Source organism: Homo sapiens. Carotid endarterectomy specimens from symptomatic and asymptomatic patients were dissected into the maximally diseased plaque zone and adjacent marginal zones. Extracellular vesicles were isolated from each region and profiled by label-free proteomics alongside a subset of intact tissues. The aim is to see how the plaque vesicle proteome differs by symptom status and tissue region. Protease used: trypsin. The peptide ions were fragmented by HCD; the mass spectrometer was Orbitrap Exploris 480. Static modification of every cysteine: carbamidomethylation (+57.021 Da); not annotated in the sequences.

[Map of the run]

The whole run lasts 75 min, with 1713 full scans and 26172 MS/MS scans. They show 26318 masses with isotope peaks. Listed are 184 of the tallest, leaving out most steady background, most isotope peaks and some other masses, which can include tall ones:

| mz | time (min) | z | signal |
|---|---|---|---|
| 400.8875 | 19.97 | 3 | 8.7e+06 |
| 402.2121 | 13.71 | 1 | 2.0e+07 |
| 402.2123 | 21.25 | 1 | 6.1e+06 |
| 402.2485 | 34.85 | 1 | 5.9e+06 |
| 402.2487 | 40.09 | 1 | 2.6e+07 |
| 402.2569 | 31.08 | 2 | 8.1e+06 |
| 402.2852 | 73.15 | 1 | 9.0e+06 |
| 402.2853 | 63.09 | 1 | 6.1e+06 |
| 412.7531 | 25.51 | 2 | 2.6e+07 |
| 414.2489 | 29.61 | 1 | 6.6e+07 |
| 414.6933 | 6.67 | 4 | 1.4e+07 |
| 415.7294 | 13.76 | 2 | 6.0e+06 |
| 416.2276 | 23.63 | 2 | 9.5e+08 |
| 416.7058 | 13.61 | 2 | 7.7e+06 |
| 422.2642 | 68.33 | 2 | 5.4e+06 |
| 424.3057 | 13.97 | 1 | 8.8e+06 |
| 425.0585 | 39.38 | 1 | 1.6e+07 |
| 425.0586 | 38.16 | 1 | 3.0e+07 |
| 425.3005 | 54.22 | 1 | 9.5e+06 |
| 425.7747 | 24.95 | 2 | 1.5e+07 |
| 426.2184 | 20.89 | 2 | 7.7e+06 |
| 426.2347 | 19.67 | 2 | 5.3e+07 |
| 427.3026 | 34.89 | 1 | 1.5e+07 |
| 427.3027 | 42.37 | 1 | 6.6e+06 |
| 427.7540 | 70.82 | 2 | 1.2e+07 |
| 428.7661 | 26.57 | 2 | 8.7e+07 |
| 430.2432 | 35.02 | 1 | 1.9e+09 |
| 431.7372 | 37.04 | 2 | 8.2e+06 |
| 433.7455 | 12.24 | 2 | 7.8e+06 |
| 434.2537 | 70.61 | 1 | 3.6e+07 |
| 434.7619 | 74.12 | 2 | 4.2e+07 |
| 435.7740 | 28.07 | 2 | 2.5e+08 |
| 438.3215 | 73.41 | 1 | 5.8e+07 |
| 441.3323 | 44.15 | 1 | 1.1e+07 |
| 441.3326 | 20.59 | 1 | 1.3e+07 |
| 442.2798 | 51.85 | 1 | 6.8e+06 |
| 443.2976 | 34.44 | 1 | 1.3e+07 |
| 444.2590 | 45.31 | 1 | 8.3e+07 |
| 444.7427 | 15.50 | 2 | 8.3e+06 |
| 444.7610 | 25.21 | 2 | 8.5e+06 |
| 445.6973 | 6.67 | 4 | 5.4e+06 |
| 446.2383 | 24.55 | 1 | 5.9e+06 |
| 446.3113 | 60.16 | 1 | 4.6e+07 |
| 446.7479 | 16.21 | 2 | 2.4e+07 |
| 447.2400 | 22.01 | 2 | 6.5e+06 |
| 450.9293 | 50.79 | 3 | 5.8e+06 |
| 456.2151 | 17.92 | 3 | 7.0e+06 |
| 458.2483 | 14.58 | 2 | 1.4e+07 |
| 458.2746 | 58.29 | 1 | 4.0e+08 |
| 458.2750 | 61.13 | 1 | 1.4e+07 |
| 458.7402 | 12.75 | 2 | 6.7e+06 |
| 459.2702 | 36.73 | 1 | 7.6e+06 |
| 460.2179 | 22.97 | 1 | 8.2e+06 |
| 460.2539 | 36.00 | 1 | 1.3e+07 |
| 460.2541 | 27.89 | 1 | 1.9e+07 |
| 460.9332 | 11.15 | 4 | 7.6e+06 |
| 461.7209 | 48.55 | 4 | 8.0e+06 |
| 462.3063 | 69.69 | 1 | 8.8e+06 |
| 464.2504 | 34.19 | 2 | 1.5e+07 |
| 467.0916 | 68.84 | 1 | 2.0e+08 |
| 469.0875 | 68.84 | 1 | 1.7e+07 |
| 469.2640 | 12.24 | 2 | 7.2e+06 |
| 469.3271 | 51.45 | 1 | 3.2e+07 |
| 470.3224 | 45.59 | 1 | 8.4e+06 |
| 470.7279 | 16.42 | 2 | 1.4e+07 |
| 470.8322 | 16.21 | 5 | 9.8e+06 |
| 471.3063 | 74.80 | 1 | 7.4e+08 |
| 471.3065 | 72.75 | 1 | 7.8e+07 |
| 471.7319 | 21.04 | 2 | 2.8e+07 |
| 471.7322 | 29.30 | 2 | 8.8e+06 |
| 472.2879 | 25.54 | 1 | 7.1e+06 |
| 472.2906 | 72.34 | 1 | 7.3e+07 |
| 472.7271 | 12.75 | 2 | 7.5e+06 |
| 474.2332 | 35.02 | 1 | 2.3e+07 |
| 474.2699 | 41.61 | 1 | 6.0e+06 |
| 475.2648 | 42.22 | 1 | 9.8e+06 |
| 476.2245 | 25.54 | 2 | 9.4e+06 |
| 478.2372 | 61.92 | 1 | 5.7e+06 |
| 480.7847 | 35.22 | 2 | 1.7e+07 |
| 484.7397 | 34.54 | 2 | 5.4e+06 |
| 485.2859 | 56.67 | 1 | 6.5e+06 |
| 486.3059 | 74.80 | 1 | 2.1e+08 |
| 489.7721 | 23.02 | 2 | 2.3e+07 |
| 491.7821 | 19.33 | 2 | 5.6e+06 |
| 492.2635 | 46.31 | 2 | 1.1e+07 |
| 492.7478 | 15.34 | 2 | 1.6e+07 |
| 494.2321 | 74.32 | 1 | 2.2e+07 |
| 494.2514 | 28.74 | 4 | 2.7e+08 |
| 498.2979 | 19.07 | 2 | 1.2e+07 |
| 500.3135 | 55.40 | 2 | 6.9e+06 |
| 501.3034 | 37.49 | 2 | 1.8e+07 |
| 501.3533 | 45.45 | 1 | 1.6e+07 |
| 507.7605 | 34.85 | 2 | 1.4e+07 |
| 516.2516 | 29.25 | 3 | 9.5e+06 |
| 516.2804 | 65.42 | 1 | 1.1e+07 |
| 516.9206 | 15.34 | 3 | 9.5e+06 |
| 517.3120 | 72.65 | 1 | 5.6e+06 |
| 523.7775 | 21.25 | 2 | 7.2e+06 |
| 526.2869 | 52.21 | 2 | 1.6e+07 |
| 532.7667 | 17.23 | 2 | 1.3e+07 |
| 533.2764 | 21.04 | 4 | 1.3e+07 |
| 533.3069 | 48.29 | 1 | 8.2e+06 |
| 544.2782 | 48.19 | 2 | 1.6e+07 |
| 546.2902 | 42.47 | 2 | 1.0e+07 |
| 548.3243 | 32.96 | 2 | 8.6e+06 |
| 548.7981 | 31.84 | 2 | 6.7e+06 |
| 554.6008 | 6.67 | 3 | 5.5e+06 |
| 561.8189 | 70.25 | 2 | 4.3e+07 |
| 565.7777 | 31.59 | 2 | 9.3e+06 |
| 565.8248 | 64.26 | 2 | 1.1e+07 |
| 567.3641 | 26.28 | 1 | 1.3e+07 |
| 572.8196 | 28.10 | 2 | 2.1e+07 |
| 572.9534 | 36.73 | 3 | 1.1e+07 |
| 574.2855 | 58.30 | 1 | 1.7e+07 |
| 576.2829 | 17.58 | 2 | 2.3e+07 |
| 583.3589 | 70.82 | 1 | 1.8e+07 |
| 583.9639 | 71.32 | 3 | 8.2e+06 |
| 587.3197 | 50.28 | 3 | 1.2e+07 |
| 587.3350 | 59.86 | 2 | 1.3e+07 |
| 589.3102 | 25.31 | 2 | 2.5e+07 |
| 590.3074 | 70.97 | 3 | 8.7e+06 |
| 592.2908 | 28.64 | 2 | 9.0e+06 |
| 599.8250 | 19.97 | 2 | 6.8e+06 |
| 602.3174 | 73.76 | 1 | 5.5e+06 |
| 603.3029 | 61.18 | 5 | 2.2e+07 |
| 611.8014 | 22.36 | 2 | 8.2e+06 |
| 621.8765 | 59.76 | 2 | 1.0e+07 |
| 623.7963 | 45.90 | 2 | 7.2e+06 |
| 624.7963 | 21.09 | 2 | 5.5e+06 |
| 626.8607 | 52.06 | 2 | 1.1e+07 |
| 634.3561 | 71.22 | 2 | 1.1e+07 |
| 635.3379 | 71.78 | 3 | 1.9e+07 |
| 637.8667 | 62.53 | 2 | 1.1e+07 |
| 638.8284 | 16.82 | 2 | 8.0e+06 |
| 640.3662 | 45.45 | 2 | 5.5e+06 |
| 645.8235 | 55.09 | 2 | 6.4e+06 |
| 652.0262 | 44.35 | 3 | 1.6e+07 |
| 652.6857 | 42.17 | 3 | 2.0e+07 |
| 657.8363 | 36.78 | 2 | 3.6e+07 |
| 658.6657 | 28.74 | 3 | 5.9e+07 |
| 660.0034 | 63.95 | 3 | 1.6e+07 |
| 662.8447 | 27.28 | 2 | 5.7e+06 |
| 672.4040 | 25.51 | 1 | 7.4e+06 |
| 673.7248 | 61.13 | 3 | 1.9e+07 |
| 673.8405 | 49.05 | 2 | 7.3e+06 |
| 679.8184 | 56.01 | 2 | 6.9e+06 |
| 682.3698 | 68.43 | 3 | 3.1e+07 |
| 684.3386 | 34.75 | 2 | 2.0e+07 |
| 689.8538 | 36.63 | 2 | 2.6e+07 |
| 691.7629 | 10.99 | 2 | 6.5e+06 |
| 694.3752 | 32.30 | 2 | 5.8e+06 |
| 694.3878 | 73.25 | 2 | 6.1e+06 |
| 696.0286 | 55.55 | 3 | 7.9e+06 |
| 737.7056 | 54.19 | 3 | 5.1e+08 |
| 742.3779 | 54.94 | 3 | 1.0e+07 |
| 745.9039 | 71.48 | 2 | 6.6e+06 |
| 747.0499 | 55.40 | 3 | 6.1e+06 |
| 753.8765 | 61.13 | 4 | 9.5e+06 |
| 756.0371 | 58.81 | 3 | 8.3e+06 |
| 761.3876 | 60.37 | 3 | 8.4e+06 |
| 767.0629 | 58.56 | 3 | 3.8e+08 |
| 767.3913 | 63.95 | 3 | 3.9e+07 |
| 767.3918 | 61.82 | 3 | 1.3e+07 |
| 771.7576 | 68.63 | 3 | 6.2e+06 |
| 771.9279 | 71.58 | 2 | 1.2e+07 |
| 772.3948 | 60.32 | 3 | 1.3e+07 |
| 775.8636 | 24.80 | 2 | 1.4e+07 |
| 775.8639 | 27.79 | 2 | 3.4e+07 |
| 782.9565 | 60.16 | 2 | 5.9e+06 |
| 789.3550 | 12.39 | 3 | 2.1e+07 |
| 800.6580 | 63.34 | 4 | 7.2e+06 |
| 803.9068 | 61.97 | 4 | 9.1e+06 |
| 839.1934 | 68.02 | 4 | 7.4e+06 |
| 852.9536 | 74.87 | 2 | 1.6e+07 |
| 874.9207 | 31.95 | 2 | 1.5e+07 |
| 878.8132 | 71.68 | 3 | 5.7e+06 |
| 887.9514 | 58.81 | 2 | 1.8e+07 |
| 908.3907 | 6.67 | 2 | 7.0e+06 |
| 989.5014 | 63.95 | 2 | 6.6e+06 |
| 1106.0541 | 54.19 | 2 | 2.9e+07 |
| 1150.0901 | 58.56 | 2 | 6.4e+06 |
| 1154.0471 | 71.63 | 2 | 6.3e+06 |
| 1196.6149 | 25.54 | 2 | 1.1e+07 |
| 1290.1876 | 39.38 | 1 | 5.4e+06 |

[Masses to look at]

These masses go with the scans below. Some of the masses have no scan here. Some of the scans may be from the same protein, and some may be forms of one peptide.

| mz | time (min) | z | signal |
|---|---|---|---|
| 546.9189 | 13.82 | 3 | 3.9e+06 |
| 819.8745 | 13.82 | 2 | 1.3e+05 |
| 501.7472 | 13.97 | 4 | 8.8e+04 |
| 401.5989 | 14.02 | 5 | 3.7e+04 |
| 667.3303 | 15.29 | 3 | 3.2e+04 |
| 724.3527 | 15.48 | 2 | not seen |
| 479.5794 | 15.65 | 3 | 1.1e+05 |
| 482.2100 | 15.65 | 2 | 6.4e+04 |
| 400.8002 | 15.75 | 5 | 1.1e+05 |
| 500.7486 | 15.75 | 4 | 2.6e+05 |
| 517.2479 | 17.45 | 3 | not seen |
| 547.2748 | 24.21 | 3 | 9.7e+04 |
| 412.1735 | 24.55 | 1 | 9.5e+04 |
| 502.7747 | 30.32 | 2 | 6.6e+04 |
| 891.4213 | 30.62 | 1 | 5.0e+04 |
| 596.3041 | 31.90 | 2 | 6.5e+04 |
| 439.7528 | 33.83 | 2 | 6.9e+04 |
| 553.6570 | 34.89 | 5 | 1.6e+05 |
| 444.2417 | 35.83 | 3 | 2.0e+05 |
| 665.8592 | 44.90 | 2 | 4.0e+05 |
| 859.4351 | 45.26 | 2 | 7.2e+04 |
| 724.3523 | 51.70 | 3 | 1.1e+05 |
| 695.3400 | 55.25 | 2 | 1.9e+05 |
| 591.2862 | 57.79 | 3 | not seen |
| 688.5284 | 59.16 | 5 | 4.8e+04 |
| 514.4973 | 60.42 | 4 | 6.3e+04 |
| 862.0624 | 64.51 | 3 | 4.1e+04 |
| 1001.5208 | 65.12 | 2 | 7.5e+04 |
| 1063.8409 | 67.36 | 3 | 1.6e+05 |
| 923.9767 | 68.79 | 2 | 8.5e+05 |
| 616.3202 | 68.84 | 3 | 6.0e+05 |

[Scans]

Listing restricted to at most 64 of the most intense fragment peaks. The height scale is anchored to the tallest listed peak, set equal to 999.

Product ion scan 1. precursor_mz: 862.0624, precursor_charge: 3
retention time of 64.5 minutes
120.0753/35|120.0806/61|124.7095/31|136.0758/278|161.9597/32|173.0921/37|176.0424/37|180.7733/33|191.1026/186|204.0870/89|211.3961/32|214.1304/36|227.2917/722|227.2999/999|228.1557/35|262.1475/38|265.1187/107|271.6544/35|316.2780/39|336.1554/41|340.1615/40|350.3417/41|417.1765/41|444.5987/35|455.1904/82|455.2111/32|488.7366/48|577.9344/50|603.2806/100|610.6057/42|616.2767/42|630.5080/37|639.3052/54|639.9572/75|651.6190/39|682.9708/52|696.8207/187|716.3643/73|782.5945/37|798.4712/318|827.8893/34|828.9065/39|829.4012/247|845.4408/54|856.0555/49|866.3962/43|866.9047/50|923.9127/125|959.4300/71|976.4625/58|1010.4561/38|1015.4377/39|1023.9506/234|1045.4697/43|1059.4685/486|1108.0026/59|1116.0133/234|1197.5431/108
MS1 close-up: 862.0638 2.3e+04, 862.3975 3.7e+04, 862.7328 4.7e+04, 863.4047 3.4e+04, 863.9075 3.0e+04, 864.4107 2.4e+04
Plausible peptides:
1. YRGSIHDFPGFDPNQDAEALYTA, probability 0.99
Peak annotations: y2 at 191.1026; b7 at 829.4012; b8 at 976.4625; b8++ at 488.7366; b11++ at 639.3052; b12++ at 696.8207; b15++ at 866.3962; b16++ at 923.9127; b17++ at 959.4300; b18++ at 1023.9506; b19++ at 1059.4685; b20++ at 1116.0133; b21++ at 1197.5431; y2-H2O at 173.0921; y3-H2O at 336.1554; b18-NH3++ at 1015.4377; p-H2O+++ at 856.0555; internal-RG at 214.1304; internal-YT at 265.1187; internal-PNQ at 340.1615; internal-DFPG at 417.1765; internal-DPNQ at 455.1904; F immonium at 120.0806; Y immonium at 136.0758; b15++ 13C at 866.9047

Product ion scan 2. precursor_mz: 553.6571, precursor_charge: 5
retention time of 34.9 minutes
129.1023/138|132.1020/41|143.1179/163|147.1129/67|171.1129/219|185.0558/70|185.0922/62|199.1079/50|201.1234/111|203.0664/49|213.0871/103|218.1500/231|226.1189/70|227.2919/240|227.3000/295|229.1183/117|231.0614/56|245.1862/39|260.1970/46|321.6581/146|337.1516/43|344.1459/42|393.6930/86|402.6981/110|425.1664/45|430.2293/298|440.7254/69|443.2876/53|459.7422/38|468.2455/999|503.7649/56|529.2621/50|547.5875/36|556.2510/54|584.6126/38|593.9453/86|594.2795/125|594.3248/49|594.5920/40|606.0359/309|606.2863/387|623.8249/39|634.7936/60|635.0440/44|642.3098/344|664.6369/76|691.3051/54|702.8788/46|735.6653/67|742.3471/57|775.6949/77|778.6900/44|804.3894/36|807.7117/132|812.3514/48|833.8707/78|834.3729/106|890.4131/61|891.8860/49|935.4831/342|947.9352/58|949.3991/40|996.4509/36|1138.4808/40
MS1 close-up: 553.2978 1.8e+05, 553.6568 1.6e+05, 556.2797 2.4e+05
Plausible peptides:
1. IDDPTDSKPEDW[Trp->Kynurenin]DKPEHIPDPDAK, probability 0.35
Peak annotations: y1 at 147.1129; y2 at 218.1500; y4 at 430.2293; y6 at 642.3098; y6++ at 321.6581; y11++ at 623.8249; y21+++ at 807.7117; b2 at 229.1183; b3 at 344.1459; y1-H2O at 129.1023; a2 at 201.1234; internal-PDPD at 425.1664; internal-PTDSK at 529.2621

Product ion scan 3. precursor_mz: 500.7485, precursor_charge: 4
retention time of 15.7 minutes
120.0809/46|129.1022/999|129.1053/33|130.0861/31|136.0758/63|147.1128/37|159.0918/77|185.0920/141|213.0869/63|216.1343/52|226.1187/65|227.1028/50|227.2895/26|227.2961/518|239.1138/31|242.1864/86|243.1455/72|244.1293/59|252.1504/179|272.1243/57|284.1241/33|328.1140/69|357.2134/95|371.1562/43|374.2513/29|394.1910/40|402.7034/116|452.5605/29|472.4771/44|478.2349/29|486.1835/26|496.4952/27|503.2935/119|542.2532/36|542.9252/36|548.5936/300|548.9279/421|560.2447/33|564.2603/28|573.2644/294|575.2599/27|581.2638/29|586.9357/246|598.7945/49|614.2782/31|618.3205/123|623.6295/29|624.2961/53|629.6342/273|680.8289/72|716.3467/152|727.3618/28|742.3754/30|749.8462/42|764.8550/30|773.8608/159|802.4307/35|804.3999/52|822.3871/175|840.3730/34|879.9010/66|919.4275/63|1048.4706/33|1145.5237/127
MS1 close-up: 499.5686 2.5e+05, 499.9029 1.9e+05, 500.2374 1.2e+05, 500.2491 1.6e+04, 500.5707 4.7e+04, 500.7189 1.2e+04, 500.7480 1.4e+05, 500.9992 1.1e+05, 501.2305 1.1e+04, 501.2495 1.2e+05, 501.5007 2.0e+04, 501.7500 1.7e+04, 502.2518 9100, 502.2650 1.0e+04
Plausible peptides:
1. IKDPDASKPEDWDERAK, probability 0.99
Peak annotations: y1 at 147.1128; y3 at 374.2513; y4 at 503.2935; y4++ at 252.1504; y5 at 618.3205; y6 at 804.3999; y6++ at 402.7034; y7 at 919.4275; y8 at 1048.4706; y9 at 1145.5237; y9++ at 573.2644; y11++ at 680.8289; y12++ at 716.3467; y13++ at 773.8608; y14++ at 822.3871; y14+++ at 548.5936; y15++ at 879.9010; y15+++ at 586.9357; y16+++ at 629.6342; y16++++ at 472.4771; b2 at 242.1864; b3 at 357.2134; b7 at 727.3618; b11++ at 598.7945; y1-H2O at 129.1022; y1-NH3 at 130.0861; y4-H2O++ at 243.1455; y6-NH3++ at 394.1910; y9-H2O++ at 564.2603; y13-H2O++ at 764.8550; p-NH3++++ at 496.4952; internal-DP-CO at 185.0920; internal-DP at 213.0869; internal-SK at 216.1343; internal-PE at 227.1028; internal-KD at 244.1293; internal-PDA at 284.1241; internal-DPD at 328.1140; internal-PDAS at 371.1562; W immonium at 159.0918; y14+++ 13C at 548.9279

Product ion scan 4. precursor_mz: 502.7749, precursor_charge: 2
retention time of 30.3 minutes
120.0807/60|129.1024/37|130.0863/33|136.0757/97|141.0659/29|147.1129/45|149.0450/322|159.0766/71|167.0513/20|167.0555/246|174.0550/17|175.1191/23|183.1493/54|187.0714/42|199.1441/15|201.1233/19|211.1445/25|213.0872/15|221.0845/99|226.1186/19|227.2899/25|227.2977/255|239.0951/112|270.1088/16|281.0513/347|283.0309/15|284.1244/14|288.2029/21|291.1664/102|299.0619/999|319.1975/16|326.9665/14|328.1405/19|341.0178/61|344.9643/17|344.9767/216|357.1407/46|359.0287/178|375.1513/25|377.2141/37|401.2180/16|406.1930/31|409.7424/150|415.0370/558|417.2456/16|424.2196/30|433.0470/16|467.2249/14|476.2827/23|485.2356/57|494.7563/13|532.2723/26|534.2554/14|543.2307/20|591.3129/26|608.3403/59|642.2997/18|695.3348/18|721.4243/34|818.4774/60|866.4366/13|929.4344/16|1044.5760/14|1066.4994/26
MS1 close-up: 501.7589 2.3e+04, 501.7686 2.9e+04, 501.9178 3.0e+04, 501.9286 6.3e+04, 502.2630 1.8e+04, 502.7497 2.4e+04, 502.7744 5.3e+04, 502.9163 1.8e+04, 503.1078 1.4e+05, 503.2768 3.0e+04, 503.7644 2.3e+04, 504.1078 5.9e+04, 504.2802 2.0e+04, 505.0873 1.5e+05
Plausible peptides:
1. GEPIW[Trp->Kynurenin]VTAK, probability 0.40
Peak annotations: y1 at 147.1129; y3 at 319.1975; y5 at 608.3403; y6 at 721.4243; y7 at 818.4774; y7++ at 409.7424; b2 at 187.0714; b3 at 284.1244; y1-H2O at 129.1024; y1-NH3 at 130.0863; y2-NH3 at 201.1233; y5-NH3 at 591.3129; a2 at 159.0766

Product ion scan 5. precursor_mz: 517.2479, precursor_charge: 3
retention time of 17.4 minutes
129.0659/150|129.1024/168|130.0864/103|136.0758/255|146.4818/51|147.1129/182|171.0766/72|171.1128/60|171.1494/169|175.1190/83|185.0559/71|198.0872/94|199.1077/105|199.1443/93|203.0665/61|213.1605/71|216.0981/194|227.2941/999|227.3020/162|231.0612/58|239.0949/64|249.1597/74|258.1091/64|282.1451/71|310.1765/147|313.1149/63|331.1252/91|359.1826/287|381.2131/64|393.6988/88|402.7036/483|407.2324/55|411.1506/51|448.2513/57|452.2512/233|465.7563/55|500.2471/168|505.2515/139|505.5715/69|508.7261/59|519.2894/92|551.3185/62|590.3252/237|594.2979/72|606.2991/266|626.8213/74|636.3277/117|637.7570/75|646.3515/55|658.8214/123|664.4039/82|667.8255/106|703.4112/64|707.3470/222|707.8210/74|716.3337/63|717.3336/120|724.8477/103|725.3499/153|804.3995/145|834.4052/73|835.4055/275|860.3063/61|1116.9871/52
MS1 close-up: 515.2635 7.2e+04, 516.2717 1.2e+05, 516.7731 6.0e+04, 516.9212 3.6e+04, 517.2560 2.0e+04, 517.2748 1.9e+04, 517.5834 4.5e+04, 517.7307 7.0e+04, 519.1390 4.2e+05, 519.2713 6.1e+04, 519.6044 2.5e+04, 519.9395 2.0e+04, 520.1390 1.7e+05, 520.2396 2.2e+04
Plausible peptides:
1. TNEQM[Oxidation]HQ[Deamidated]LVAAYK, probability 0.85
2. TNEQ[Deamidated]M[Oxidation]HQLVAAYK, probability 0.10
These differ only in where the modification sits.
Peak annotations (top candidate): y1 at 147.1129; y2 at 310.1765; y3 at 381.2131; y4 at 452.2512; y5 at 551.3185; y6 at 664.4039; y8++ at 465.7563; y11++ at 667.8255; y12++ at 724.8477; b2 at 216.0981; y1-H2O at 129.1024; y1-NH3 at 130.0864; y11-H2O++ at 658.8214; y12-NH3++ at 716.3337; b2-H2O at 198.0872; Y immonium at 136.0758; y12++ 13C at 725.3499

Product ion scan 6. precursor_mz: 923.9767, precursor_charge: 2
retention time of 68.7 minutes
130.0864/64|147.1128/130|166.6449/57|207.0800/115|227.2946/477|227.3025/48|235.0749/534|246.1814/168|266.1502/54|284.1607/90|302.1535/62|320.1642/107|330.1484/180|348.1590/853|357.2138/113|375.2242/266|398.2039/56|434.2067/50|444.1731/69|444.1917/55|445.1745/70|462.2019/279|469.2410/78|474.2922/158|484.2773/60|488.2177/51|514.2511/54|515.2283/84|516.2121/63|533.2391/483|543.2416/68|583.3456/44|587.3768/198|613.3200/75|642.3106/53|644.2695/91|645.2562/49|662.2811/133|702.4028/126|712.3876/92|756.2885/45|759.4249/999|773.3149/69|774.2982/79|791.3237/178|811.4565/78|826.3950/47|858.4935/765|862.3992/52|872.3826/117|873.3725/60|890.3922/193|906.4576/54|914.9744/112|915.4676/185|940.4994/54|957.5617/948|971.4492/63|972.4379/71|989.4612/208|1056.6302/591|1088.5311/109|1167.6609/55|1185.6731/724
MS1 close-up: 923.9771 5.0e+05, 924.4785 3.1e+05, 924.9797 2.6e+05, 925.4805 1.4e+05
Plausible peptides:
1. M[Oxidation]SINAEEVVVGDLVEVK, probability 0.99
Peak annotations: y1 at 147.1128; y2 at 246.1814; y3 at 375.2242; y4 at 474.2922; y5 at 587.3768; y6 at 702.4028; y7 at 759.4249; y8 at 858.4935; y9 at 957.5617; y10 at 1056.6302; y11 at 1185.6731; b2 at 235.0749; b3 at 348.1590; b4 at 462.2019; b5 at 533.2391; b6 at 662.2811; b7 at 791.3237; b8 at 890.3922; b9 at 989.4612; b10 at 1088.5311; y1-NH3 at 130.0864; y3-H2O at 357.2138; y11-H2O at 1167.6609; b3-CH4SO at 284.1607; b3-H2O at 330.1484; b4-CH4SO at 398.2039; b4-H2O at 444.1917; b4-NH3 at 445.1745; b5-CH4SO at 469.2410; b5-H2O at 515.2283; b5-NH3 at 516.2121; b6-H2O at 644.2695; b6-NH3 at 645.2562; b7-H2O at 773.3149; b7-NH3 at 774.2982; b8-CH4SO at 826.3950; b8-H2O at 872.3826; b8-NH3 at 873.3725; b9-H2O at 971.4492; b9-NH3 at 972.4379; a2 at 207.0800; a3 at 320.1642; a4 at 434.2067; a8 at 862.3992; p-H2O++ at 914.9744; p-NH3++ at 915.4676; internal-NAEE at 444.1731

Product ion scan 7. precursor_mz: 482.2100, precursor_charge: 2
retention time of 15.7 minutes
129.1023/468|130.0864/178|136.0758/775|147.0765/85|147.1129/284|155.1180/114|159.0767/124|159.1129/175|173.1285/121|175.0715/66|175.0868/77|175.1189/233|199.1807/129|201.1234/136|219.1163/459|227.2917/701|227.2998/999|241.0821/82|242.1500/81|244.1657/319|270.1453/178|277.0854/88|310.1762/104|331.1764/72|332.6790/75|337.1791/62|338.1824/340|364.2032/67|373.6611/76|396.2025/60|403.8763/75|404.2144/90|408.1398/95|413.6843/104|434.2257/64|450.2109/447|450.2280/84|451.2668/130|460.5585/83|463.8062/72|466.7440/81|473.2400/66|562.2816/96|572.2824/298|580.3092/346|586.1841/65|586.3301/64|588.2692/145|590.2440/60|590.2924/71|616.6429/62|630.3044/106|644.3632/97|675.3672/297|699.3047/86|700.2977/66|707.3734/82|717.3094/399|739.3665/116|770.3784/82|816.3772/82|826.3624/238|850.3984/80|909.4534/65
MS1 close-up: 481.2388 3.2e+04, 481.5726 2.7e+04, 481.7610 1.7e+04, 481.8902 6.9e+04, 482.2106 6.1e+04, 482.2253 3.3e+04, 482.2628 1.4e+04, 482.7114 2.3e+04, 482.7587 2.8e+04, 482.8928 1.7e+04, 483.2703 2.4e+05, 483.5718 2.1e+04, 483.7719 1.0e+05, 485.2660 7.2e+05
Plausible peptides:
1. M[Oxidation]VEDYYK, probability 0.99
Peak annotations: y1 at 147.1129; y2 at 310.1762; y3 at 473.2400; y4 at 588.2692; y5 at 717.3094; y6 at 816.3772; y1-H2O at 129.1023; y1-NH3 at 130.0864; y5-H2O at 699.3047; b5-CH4SO at 590.2440; a2 at 219.1163; p-CH4SO++ at 450.2109; internal-EDY at 408.1398; Y immonium at 136.0758

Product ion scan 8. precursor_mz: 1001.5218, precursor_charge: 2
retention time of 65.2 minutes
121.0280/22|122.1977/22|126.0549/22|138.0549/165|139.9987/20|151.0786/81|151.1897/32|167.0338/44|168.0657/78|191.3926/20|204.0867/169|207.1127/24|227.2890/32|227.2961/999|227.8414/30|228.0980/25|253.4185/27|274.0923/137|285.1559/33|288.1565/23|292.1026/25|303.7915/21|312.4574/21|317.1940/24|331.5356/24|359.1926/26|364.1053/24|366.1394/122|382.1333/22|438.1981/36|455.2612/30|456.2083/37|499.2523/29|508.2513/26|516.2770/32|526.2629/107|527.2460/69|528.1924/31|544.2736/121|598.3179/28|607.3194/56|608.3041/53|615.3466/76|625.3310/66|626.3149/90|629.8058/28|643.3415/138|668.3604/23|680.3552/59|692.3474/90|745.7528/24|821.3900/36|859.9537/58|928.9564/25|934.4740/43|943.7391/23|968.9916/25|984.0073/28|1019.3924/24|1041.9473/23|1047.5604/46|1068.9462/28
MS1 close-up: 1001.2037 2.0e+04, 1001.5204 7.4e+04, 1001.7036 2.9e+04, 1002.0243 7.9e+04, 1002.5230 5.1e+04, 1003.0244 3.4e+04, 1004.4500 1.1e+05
Plausible peptides:
1. STGLNAVPSQILEGQW[Trp->Kynurenin]AAR, probability 0.40
Peak annotations: y3 at 317.1940; y6 at 692.3474; y7 at 821.3900; y8 at 934.4740; y9 at 1047.5604; y12++ at 680.3552; b4 at 359.1926; b6 at 544.2736; b7 at 643.3415; b3-H2O at 228.0980; b5-NH3 at 456.2083; b6-H2O at 526.2629; b6-NH3 at 527.2460; b7-H2O at 625.3310; b7-NH3 at 626.3149; a6 at 516.2770; a7 at 615.3466; internal-GLN at 285.1559; internal-PSQILE at 668.3604

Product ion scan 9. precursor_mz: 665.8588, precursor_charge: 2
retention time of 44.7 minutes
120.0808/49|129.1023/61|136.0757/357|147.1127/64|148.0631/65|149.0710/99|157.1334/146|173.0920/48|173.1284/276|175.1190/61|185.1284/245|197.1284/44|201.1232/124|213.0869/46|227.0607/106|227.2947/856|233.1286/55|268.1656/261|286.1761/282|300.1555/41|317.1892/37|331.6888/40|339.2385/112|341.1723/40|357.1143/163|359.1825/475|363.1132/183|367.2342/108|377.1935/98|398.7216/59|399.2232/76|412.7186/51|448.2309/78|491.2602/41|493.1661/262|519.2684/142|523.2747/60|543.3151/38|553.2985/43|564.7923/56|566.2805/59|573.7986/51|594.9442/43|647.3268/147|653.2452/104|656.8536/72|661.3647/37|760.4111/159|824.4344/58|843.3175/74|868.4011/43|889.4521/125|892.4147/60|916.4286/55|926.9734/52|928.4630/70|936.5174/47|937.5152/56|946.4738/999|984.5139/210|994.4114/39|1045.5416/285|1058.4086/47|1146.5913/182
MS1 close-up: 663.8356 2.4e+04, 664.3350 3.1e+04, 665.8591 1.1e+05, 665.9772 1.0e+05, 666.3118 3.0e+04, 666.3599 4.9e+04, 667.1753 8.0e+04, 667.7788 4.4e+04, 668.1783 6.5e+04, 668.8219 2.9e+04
Plausible peptides:
1. LATVGELQAAW[Oxidation]R, probability 0.90
Peak annotations: y1 at 175.1190; y2 at 377.1935; y3 at 448.2309; y4 at 519.2684; y5 at 647.3268; y6 at 760.4111; y7 at 889.4521; y8 at 946.4738; y9 at 1045.5416; y9++ at 523.2747; y10 at 1146.5913; y10++ at 573.7986; b2 at 185.1284; b3 at 286.1761; y2-H2O at 359.1825; y8-H2O at 928.4630; y10-H2O++ at 564.7923; b3-H2O at 268.1656; b4-H2O at 367.2342; b6-H2O at 553.2985; b10-H2O at 936.5174; a2 at 157.1334; p-H2O++ at 656.8536; internal-AT at 173.0920; internal-TV-CO at 173.1284; internal-TV at 201.1232; internal-GEL at 300.1555; internal-VGEL at 399.2232; b10-H2O 13C at 937.5152

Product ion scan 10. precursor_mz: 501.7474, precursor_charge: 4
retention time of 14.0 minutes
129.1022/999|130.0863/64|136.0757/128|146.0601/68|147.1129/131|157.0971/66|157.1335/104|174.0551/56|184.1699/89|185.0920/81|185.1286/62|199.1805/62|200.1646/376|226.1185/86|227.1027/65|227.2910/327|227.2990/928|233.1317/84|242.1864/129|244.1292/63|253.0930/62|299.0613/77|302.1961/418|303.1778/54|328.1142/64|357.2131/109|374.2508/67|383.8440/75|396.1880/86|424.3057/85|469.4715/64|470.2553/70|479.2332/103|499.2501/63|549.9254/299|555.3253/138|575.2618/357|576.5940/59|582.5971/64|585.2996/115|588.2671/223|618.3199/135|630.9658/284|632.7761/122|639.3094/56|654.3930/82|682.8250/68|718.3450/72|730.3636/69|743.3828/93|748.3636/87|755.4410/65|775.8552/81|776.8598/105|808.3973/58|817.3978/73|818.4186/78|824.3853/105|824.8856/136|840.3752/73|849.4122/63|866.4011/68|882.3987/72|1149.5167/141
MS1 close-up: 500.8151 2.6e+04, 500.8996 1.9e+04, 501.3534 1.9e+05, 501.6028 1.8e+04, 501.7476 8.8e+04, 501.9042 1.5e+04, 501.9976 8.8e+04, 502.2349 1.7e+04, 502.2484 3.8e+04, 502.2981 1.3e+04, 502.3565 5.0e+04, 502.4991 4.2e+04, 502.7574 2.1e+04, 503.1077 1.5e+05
Compared with scan 3, the neutral mass is about 4.00 Da heavier. Shared peaks include that scan's b2, b3, y1, y3 and y5. Moved by the same mass, divided by the ion's charge: that scan's y6 to 808.3973, y9 to 1149.5167, y9++ to 575.2618, y11++ to 682.8250, y12++ to 718.3450.
Plausible peptides:
1. IKDPDASKPEDW[Trp->Kynurenin]DERAK, probability 0.90
Peak annotations: y1 at 147.1129; y3 at 374.2508; y5 at 618.3199; y6 at 808.3973; y9 at 1149.5167; y9++ at 575.2618; y9+++ at 383.8440; y10++ at 639.3094; y11++ at 682.8250; y12++ at 718.3450; y12+++ at 479.2332; y13++ at 775.8552; y14++ at 824.3853; y14+++ at 549.9254; y15+++ at 588.2671; y16+++ at 630.9658; b2 at 242.1864; b3 at 357.2131; y1-H2O at 129.1022; y1-NH3 at 130.0863; y6-NH3++ at 396.1880; internal-DPD at 328.1142; internal-PDASK at 499.2501; y14++ 13C at 824.8856

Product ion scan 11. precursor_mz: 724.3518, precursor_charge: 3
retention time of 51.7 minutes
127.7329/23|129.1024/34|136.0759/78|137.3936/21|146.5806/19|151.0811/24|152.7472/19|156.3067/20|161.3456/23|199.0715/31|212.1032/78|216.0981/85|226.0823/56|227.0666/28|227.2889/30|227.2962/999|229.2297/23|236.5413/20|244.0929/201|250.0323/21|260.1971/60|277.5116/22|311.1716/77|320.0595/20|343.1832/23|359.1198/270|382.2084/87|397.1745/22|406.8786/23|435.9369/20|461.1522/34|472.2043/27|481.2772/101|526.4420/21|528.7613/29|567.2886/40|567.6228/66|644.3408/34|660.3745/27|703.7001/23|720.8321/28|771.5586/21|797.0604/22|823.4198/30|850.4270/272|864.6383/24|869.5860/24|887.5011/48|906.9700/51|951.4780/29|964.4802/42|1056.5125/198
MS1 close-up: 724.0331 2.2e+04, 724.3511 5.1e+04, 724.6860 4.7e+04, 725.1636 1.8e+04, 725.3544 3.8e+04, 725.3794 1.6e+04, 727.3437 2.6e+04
Plausible peptides:
1. NEDIPNVAVYPHNGM[Dioxidation]IDLK, probability 0.35
Peak annotations: y2 at 260.1971; y9 at 1056.5125; y9++ at 528.7613; y15++ at 850.4270; y16++ at 906.9700; y17++ at 964.4802; b2 at 244.0929; b3 at 359.1198; b4 at 472.2043; y1-H2O at 129.1024; b2-H2O at 226.0823; b2-NH3 at 227.0666; a2 at 216.0981; internal-PNV at 311.1716; internal-PNVA at 382.2084; internal-PNVAV at 481.2772; internal-PNVAVY at 644.3408; Y immonium at 136.0759

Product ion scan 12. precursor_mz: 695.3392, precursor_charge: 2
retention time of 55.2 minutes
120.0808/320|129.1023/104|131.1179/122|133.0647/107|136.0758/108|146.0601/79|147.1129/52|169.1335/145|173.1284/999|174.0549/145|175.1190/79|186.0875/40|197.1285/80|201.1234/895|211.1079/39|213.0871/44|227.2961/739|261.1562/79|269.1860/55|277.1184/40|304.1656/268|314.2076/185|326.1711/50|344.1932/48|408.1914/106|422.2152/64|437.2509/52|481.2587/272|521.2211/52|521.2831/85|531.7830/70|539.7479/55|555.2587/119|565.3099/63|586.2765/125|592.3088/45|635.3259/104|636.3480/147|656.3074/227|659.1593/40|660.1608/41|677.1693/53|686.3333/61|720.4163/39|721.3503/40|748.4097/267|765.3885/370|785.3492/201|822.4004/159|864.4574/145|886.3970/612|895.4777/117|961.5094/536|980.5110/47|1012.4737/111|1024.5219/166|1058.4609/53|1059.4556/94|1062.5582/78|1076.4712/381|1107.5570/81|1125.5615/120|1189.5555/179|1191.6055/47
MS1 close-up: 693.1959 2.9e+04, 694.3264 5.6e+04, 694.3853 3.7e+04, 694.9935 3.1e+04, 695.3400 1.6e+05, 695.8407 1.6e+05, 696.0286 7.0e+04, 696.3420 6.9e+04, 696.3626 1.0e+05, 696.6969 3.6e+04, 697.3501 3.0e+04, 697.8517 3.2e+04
Plausible peptides:
1. SLLW[Trp->Kynurenin]TETFM[Oxidation]NK, probability 0.90
Peak annotations: y1 at 147.1129; y2 at 261.1562; y3 at 408.1914; y4 at 555.2587; y5 at 656.3074; y6 at 785.3492; y7 at 886.3970; y8 at 1076.4712; y9 at 1189.5555; b2 at 201.1234; b3 at 314.2076; y1-H2O at 129.1023; y3-CH4SO at 344.1932; y5-CH4SO at 592.3088; y6-CH4SO at 721.3503; y7-CH4SO at 822.4004; y8-CH4SO at 1012.4737; y8-H2O at 1058.4609; y9-CH4SO at 1125.5615; y9-H2O++ at 586.2765; a2 at 173.1284; p-H2O++ at 686.3333; internal-LW[Trp->Kynurenin] at 304.1656; F immonium at 120.0808

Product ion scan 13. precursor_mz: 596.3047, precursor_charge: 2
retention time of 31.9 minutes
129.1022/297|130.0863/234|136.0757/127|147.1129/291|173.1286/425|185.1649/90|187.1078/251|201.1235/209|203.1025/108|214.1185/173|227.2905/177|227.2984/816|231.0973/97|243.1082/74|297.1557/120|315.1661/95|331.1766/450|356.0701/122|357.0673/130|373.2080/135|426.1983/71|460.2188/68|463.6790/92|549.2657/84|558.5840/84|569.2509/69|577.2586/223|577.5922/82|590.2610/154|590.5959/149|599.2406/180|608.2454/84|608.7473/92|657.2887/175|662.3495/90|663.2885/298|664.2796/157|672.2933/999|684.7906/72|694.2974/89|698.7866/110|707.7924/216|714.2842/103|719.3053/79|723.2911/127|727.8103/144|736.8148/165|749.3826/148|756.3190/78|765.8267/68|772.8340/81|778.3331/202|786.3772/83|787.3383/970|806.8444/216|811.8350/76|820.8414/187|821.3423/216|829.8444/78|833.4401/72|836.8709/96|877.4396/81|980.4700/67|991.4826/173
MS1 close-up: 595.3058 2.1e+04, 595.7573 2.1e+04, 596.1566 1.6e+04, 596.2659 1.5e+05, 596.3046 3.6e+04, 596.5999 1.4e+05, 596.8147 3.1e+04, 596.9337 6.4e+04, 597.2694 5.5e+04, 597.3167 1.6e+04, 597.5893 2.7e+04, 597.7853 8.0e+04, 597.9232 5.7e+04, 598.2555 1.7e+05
Plausible peptides:
1. SLNQSLAEW[Oxidation]K, probability 0.75
Peak annotations: y1 at 147.1129; y4 at 549.2657; y5 at 662.3495; y6 at 749.3826; y7 at 877.4396; y8 at 991.4826; b2 at 201.1235; b3 at 315.1661; y1-H2O at 129.1022; y1-NH3 at 130.0863; y2-H2O at 331.1766; y3-H2O at 460.2188; b3-H2O at 297.1557; b4-NH3 at 426.1983; a2 at 173.1286

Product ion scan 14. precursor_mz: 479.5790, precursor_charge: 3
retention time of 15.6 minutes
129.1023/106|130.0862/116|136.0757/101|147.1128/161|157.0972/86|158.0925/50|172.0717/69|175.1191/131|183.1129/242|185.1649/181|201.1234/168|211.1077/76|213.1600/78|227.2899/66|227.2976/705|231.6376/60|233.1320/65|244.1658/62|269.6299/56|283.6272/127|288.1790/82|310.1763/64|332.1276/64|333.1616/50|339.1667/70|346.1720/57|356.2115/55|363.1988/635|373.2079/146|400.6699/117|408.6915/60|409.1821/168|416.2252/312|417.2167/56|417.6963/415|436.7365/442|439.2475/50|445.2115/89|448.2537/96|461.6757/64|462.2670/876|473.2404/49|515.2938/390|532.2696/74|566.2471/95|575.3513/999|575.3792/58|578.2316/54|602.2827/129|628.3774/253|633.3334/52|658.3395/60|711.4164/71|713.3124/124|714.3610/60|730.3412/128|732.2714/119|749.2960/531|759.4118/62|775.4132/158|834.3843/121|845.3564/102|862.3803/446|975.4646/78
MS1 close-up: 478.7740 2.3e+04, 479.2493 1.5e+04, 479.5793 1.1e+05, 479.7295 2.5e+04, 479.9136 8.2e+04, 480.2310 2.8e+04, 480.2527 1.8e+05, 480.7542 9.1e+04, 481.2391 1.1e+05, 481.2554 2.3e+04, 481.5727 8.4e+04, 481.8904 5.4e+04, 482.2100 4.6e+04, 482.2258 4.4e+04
Plausible peptides:
1. GNGPHDNGIIVSTR, probability 0.99
Peak annotations: y1 at 175.1191; y3 at 363.1988; y4 at 462.2670; y4++ at 231.6376; y5 at 575.3513; y5++ at 288.1790; y12++ at 633.3334; b2 at 172.0717; b6 at 578.2316; b8 at 749.2960; b9 at 862.3803; b10 at 975.4646; y1-NH3 at 158.0925; y3-NH3 at 346.1720; b8-NH3 at 732.2714; b9-NH3 at 845.3564; a9 at 834.3843

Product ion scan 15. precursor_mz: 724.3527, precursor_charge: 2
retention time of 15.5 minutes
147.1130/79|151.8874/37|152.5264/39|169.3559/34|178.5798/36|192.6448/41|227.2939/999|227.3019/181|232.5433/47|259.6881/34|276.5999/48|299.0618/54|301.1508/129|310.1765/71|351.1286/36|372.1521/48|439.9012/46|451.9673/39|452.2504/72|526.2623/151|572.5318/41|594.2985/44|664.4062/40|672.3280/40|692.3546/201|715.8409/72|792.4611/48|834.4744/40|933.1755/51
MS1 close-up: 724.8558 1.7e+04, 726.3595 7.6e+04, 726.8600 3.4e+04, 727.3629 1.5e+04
Compared with scan 5, the neutral mass is about 102.03 Da lighter. Recurring here: scan 5's y1, y2, y4 and y6.
Plausible peptides:
1. NEQM[Oxidation]HQLVAAYK, probability 0.98
Peak annotations: y1 at 147.1130; y2 at 310.1765; y4 at 452.2504; y6 at 664.4062; y7 at 792.4611; b3 at 372.1521; y10-NH3++ at 594.2985; p-CH4SO++ at 692.3546; p-NH3++ at 715.8409

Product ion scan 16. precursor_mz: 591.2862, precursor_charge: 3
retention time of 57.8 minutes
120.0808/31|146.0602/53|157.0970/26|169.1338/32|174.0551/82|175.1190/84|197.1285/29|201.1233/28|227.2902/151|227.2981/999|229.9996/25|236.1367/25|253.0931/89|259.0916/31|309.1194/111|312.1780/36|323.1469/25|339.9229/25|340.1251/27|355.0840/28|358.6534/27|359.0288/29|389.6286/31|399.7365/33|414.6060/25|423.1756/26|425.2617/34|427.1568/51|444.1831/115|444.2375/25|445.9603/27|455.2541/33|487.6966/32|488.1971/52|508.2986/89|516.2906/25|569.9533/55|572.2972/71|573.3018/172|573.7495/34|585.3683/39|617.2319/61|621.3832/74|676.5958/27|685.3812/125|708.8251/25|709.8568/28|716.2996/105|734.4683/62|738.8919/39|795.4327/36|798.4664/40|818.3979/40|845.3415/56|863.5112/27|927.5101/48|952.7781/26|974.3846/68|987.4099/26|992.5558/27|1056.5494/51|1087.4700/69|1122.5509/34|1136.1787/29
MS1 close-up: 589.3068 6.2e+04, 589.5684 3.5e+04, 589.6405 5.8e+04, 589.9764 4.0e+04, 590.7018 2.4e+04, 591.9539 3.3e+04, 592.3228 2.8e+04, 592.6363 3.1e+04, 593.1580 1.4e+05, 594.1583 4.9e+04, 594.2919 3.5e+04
Plausible peptides:
1. HDSSW[Trp->Kynurenin]VEELLM[Oxidation]LHR, probability 0.90
Peak annotations: y1 at 175.1190; y2 at 312.1780; y3 at 425.2617; y4 at 572.2972; y5 at 685.3812; y6 at 798.4664; y6++ at 399.7365; y7 at 927.5101; y8 at 1056.5494; b2 at 253.0931; b3 at 340.1251; b4 at 427.1568; b5 at 617.2319; b5++ at 309.1194; b6 at 716.2996; b6++ at 358.6534; b7 at 845.3415; b7++ at 423.1756; b8 at 974.3846; b8++ at 487.6966; b9 at 1087.4700; y4-CH4SO at 508.2986; y5-CH4SO at 621.3832; y6-CH4SO at 734.4683; y7-CH4SO at 863.5112; y7-H2O++ at 455.2541; y8-CH4SO at 992.5558; p-CH4SO+++ at 569.9533

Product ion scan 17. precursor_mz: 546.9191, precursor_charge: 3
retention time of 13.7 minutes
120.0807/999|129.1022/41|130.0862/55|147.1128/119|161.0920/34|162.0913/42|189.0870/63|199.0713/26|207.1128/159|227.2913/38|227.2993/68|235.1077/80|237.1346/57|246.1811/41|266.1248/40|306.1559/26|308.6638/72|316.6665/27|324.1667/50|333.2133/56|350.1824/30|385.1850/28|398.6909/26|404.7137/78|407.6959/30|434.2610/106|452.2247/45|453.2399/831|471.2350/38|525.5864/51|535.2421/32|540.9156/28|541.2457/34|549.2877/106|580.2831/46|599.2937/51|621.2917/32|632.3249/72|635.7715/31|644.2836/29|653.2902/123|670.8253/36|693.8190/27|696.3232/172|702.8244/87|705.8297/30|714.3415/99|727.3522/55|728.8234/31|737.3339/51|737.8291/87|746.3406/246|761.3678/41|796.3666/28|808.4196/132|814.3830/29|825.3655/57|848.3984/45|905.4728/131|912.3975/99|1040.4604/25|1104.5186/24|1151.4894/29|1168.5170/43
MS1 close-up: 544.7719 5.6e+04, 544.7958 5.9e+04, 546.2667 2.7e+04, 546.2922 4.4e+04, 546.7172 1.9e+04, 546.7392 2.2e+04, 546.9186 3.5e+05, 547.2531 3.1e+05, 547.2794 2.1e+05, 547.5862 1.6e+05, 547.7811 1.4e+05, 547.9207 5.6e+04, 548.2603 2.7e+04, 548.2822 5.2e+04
Plausible peptides:
1. FSVHQQSEM[Oxidation]DTSVK, probability 0.99
Peak annotations: y1 at 147.1128; y2 at 246.1811; y3 at 333.2133; y4 at 434.2610; y5 at 549.2877; y6 at 696.3232; y7 at 825.3655; y8 at 912.3975; y9 at 1040.4604; y10 at 1168.5170; y11++ at 653.2902; y12++ at 702.8244; y13++ at 746.3406; b2 at 235.1077; b4 at 471.2350; b5 at 599.2937; b6 at 727.3522; b7 at 814.3830; b7++ at 407.6959; y1-H2O at 129.1022; y1-NH3 at 130.0862; y6-CH4SO at 632.3249; y7-CH4SO at 761.3678; y8-CH4SO at 848.3984; y10-CH4SO at 1104.5186; y10-NH3 at 1151.4894; y11-CH4SO++ at 621.2917; y11-H2O++ at 644.2836; y12-CH4SO++ at 670.8253; y12-H2O++ at 693.8190; y13-CH4SO++ at 714.3415; y13-H2O++ at 737.3339; b7-H2O at 796.3666; b7-H2O++ at 398.6909; a2 at 207.1128; p-CH4SO+++ at 525.5864; p-H2O+++ at 540.9156; p-NH3+++ at 541.2457; internal-TS-CO at 161.0920; internal-TS at 189.0870; internal-VH at 237.1346; internal-HQ at 266.1248; internal-SVH-H2O at 306.1559; internal-SVH at 324.1667; internal-SVHQ at 452.2247; F immonium at 120.0807; y13-H2O++ 13C at 737.8291

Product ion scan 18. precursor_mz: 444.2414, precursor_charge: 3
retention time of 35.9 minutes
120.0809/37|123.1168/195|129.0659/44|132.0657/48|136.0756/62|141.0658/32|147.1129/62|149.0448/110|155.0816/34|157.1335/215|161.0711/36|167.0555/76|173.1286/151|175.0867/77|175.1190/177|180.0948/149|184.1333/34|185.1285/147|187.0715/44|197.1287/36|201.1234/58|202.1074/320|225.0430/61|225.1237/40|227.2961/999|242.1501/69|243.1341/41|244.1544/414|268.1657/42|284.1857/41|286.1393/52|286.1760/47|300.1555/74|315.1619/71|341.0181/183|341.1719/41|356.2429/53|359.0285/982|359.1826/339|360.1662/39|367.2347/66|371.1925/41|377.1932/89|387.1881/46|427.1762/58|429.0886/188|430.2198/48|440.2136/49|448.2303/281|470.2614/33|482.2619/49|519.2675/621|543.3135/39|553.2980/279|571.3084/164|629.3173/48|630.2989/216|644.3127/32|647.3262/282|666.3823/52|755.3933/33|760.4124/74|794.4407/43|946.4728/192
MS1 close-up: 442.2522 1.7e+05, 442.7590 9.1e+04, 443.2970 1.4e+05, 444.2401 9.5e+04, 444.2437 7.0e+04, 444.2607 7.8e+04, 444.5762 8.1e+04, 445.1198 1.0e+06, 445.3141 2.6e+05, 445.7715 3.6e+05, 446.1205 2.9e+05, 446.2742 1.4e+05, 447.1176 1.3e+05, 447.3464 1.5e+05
The same neutral mass as scan 9, in a different charge state, but 9 min earlier. Shared peaks include that scan's b3, y1, y2, y3, y4, y5, y6 and y8.
Plausible peptides:
1. LATVGELQAAW[Oxidation]R, probability 0.90
Peak annotations: y1 at 175.1190; y2 at 377.1932; y3 at 448.2303; y4 at 519.2675; y5 at 647.3262; y6 at 760.4124; y8 at 946.4728; b2 at 185.1285; b3 at 286.1760; b6 at 571.3084; y2-H2O at 359.1826; y2-NH3 at 360.1662; y3-H2O at 430.2198; y5-NH3 at 630.2989; b3-H2O at 268.1657; b4-H2O at 367.2347; b6-H2O at 553.2980; b7-H2O at 666.3823; b8-H2O at 794.4407; a2 at 157.1335; a6 at 543.3135; internal-VGE at 286.1393; internal-GEL at 300.1555; internal-ELQ at 371.1925; internal-TVGE at 387.1881

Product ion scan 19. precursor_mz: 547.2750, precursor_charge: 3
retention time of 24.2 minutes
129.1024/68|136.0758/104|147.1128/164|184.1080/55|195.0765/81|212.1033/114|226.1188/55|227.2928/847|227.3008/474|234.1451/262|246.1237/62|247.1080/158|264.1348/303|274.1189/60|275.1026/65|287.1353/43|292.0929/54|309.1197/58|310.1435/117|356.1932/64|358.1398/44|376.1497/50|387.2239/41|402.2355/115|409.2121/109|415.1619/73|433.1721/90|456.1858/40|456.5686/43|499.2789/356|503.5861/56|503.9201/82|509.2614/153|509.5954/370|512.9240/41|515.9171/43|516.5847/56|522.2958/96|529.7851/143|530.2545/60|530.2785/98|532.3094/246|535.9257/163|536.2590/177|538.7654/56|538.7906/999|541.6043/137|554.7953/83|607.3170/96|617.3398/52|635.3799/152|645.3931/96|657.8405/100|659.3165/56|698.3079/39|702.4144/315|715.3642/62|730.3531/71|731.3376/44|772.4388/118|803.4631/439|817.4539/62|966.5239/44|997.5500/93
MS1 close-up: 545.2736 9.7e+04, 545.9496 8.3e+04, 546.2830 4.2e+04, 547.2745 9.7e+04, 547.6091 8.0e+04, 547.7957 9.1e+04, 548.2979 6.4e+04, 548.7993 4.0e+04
Plausible peptides:
1. NPNTSEPQHLLVM[Dioxidation]K, probability 0.90
Peak annotations: y1 at 147.1128; y2 at 310.1435; y3 at 409.2121; y4 at 522.2958; y5 at 635.3799; y6 at 772.4388; y8 at 997.5500; y8++ at 499.2789; y10++ at 607.3170; y11++ at 657.8405; y13+++ at 509.2614; b2 at 212.1033; y1-H2O at 129.1024; y9-H2O++ at 554.7953; b2-NH3 at 195.0765; b3-NH3 at 309.1197; a2 at 184.1080; p-NH3+++ at 541.6043

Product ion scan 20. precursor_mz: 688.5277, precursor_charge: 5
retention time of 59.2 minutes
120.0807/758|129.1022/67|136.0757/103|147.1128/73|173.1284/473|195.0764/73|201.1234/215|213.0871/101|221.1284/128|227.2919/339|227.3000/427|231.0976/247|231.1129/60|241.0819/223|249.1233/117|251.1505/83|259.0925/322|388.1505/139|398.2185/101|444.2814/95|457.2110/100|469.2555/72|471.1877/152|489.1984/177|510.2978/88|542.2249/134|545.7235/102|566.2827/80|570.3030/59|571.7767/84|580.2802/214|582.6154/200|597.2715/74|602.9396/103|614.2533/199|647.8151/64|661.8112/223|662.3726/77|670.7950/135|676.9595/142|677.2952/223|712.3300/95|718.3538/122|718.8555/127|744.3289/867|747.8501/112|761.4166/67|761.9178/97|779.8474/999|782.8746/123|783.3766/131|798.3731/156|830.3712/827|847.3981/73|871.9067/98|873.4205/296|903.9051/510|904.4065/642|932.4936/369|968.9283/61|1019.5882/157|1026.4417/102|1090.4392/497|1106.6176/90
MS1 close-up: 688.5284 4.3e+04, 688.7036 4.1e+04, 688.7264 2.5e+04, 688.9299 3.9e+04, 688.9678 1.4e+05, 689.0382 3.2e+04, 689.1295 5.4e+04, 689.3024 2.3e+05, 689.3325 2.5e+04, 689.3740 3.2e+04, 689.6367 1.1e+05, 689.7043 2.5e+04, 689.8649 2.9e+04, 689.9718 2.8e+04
Plausible peptides:
1. DERPHFYTLYLEEPDSSGHSYGPVSSEVIK, probability 0.90
Peak annotations: y1 at 147.1128; y6 at 662.3726; y17++ at 873.4205; y17+++ at 582.6154; b9++ at 580.2802; b10++ at 661.8112; b11++ at 718.3538; b12++ at 782.8746; b13++ at 847.3981; y1-H2O at 129.1022; F immonium at 120.0807; Y immonium at 136.0757; b11++ 13C at 718.8555; b12++ 13C at 783.3766

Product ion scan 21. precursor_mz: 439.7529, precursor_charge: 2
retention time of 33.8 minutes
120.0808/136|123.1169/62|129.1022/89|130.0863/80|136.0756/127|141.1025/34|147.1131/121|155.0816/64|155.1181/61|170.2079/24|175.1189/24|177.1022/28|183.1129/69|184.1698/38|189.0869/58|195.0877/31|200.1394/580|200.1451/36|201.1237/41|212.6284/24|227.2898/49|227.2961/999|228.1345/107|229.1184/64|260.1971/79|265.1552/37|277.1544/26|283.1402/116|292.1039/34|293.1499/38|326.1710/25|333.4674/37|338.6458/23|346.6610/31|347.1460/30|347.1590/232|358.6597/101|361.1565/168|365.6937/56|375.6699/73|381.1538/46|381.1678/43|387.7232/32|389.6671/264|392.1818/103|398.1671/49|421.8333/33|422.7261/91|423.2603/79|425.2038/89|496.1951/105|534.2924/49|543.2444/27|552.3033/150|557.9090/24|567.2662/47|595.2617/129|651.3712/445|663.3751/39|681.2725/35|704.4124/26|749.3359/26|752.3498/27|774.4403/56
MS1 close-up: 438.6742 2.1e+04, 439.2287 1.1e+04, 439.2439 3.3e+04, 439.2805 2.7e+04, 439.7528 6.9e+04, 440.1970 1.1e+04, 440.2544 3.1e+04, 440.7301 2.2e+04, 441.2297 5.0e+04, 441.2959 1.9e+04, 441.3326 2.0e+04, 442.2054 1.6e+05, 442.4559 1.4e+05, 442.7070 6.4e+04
Plausible peptides:
1. NIVEYIK, probability 0.98
Peak annotations: y1 at 147.1131; y2 at 260.1971; y3 at 423.2603; y4 at 552.3033; y5 at 651.3712; b2 at 228.1345; y1-H2O at 129.1022; y1-NH3 at 130.0863; y4-H2O at 534.2924; a2 at 200.1394; internal-VEY at 392.1818; Y immonium at 136.0756

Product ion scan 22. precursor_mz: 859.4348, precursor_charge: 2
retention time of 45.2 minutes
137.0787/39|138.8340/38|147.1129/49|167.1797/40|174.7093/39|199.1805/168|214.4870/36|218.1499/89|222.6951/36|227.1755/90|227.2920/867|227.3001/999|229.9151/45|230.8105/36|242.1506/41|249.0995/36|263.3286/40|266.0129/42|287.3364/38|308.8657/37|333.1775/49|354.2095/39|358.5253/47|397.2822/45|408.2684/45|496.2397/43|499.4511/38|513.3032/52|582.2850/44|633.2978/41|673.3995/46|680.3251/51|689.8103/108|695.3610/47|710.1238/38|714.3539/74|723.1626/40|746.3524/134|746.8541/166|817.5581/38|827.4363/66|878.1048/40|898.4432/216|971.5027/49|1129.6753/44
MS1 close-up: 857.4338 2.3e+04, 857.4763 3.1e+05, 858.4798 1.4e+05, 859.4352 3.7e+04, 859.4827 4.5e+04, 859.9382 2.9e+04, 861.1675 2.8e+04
Plausible peptides:
1. LILGLM[Dioxidation]M[Oxidation]PPAHYDAK, probability 0.90
Peak annotations: y1 at 147.1129; y2 at 218.1499; y3 at 333.1775; y4 at 496.2397; y5 at 633.2978; y8 at 898.4432; y12++ at 689.8103; y13++ at 746.3524; b2 at 227.1755; b4 at 397.2822; b6 at 673.3995; y13-CH4SO++ at 714.3539; a2 at 199.1805; p-CH4SO++ at 827.4363; y13++ 13C at 746.8541

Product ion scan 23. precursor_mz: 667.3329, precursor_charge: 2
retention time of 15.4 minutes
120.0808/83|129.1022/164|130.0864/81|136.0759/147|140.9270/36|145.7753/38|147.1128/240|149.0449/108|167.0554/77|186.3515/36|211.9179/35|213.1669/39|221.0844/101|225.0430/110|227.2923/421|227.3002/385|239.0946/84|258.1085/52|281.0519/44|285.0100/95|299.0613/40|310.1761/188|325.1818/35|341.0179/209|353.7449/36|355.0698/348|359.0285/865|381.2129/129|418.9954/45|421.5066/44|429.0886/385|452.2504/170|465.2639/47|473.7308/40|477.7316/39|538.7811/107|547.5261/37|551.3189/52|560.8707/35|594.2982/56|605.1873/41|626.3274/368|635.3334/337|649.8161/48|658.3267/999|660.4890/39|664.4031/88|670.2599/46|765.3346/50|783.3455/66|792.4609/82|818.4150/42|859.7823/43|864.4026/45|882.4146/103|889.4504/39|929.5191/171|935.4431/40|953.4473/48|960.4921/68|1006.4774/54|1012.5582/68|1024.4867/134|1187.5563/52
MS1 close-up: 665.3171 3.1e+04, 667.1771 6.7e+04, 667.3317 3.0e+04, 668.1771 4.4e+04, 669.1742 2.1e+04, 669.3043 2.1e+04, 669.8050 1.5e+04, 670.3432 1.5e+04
Compared with scan 15, this peptide measures about 114.04 Da lighter. The peaks in common include scan 15's y1, y2, y4, y6 and y7. Shifted by that mass: that scan's b3 to 258.1085 (b2 here).
Plausible peptides:
1. EQM[Oxidation]HQLVAAYK, probability 0.99
Peak annotations: y1 at 147.1128; y2 at 310.1761; y3 at 381.2129; y4 at 452.2504; y5 at 551.3189; y6 at 664.4031; y7 at 792.4609; y8 at 929.5191; y8++ at 465.2639; y9++ at 538.7811; b2 at 258.1085; b5 at 670.2599; b6 at 783.3455; b7 at 882.4146; b8 at 953.4473; b9 at 1024.4867; b10 at 1187.5563; y1-H2O at 129.1022; y1-NH3 at 130.0864; y9-CH4SO at 1012.5582; y10-NH3++ at 594.2982; b6-H2O at 765.3346; b7-CH4SO at 818.4150; b7-H2O at 864.4026; b8-CH4SO at 889.4504; b8-H2O at 935.4431; b9-CH4SO at 960.4921; b9-H2O at 1006.4774; p-CH4SO++ at 635.3334; p-H2O++ at 658.3267; Y immonium at 136.0759

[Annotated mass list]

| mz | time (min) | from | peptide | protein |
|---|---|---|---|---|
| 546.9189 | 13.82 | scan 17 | FSVHQQSEM[Oxidation]DTSVK | ITGAV |
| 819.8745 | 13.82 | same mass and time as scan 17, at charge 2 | FSVHQQSEM[Oxidation]DTSVK | ITGAV |
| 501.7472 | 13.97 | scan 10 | IKDPDASKPEDW[Trp->Kynurenin]DERAK | CALR |
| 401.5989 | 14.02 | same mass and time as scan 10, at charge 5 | IKDPDASKPEDW[Trp->Kynurenin]DERAK | CALR |
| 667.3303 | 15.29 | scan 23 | EQM[Oxidation]HQLVAAYK | ANXA6 |
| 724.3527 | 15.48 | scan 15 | NEQM[Oxidation]HQLVAAYK | ANXA6 |
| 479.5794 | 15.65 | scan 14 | GNGPHDNGIIVSTR | PLXNB2 |
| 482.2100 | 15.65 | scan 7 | M[Oxidation]VEDYYK | PLXNB2 |
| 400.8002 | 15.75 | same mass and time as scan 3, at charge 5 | IKDPDASKPEDWDERAK | CALR |
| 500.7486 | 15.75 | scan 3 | IKDPDASKPEDWDERAK | CALR |
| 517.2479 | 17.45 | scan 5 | TNEQM[Oxidation]HQ[Deamidated]LVAAYK (site uncertain) | ANXA6 |
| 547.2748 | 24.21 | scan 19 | NPNTSEPQHLLVM[Dioxidation]K | ATP1A1 |
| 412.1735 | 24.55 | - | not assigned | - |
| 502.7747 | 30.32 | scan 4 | GEPIW[Trp->Kynurenin]VTAK (only a guess) | ENPP1, if the peptide is right |
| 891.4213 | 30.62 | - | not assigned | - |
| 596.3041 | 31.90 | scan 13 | SLNQSLAEW[Oxidation]K (uncertain) | ATP1B3, if the peptide is right |
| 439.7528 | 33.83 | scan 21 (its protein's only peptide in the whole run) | NIVEYIK | CLEC1B (rests on one peptide) |
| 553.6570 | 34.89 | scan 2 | IDDPTDSKPEDW[Trp->Kynurenin]DKPEHIPDPDAK (only a guess) | CALR, if the peptide is right |
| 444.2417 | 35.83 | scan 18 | LATVGELQAAW[Oxidation]R | VCAN |
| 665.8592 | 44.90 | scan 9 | LATVGELQAAW[Oxidation]R | VCAN |
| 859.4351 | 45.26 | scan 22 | LILGLM[Dioxidation]M[Oxidation]PPAHYDAK | ANXA6 |
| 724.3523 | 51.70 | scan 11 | NEDIPNVAVYPHNGM[Dioxidation]IDLK (only a guess) | ATP1B3, if the peptide is right |
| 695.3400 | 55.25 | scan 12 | SLLW[Trp->Kynurenin]TETFM[Oxidation]NK | ITGAV |
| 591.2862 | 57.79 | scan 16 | HDSSW[Trp->Kynurenin]VEELLM[Oxidation]LHR | ENPP1 |
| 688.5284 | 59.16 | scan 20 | DERPHFYTLYLEEPDSSGHSYGPVSSEVIK | ENPP1 |
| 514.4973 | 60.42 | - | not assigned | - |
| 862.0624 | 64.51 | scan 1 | YRGSIHDFPGFDPNQDAEALYTA | ANXA6 |
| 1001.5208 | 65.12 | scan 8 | STGLNAVPSQILEGQW[Trp->Kynurenin]AAR (only a guess) | ITGAV, if the peptide is right |
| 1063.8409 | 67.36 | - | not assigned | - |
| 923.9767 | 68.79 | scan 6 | M[Oxidation]SINAEEVVVGDLVEVK | ATP1A1 |
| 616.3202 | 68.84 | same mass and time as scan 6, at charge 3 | M[Oxidation]SINAEEVVVGDLVEVK | ATP1A1 |

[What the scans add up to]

- Scans 1, 5, 15, 22 and 23: 5 peptides of Annexin A6 (ANXA6, P08133). These scans cover residues 10-32, 123-135 and 428-442 of its 673 residues.
- Scans 6 and 19: 2 peptides of Sodium/potassium-transporting ATPase subunit alpha-1 (ATP1A1, P05023). These scans cover residues 178-194 and 495-508 of its 1023 residues.
- Scans 7 and 14: 2 peptides of Plexin-B2 (PLXNB2, O15031). These scans cover residues 173-186 and 1751-1757 of its 1838 residues.
- Scans 12 and 17: 2 peptides of Integrin alpha-V (ITGAV, P06756). These scans cover residues 729-742 and 931-941 of its 1048 residues. Scan 8 may belong here too.
- Scans 16 and 20: 2 peptides of Ectonucleotide pyrophosphatase/phosphodiesterase family member 1 (ENPP1, P22413). These scans cover residues 362-391 and 873-886 of its 925 residues. Scan 4 may belong here too.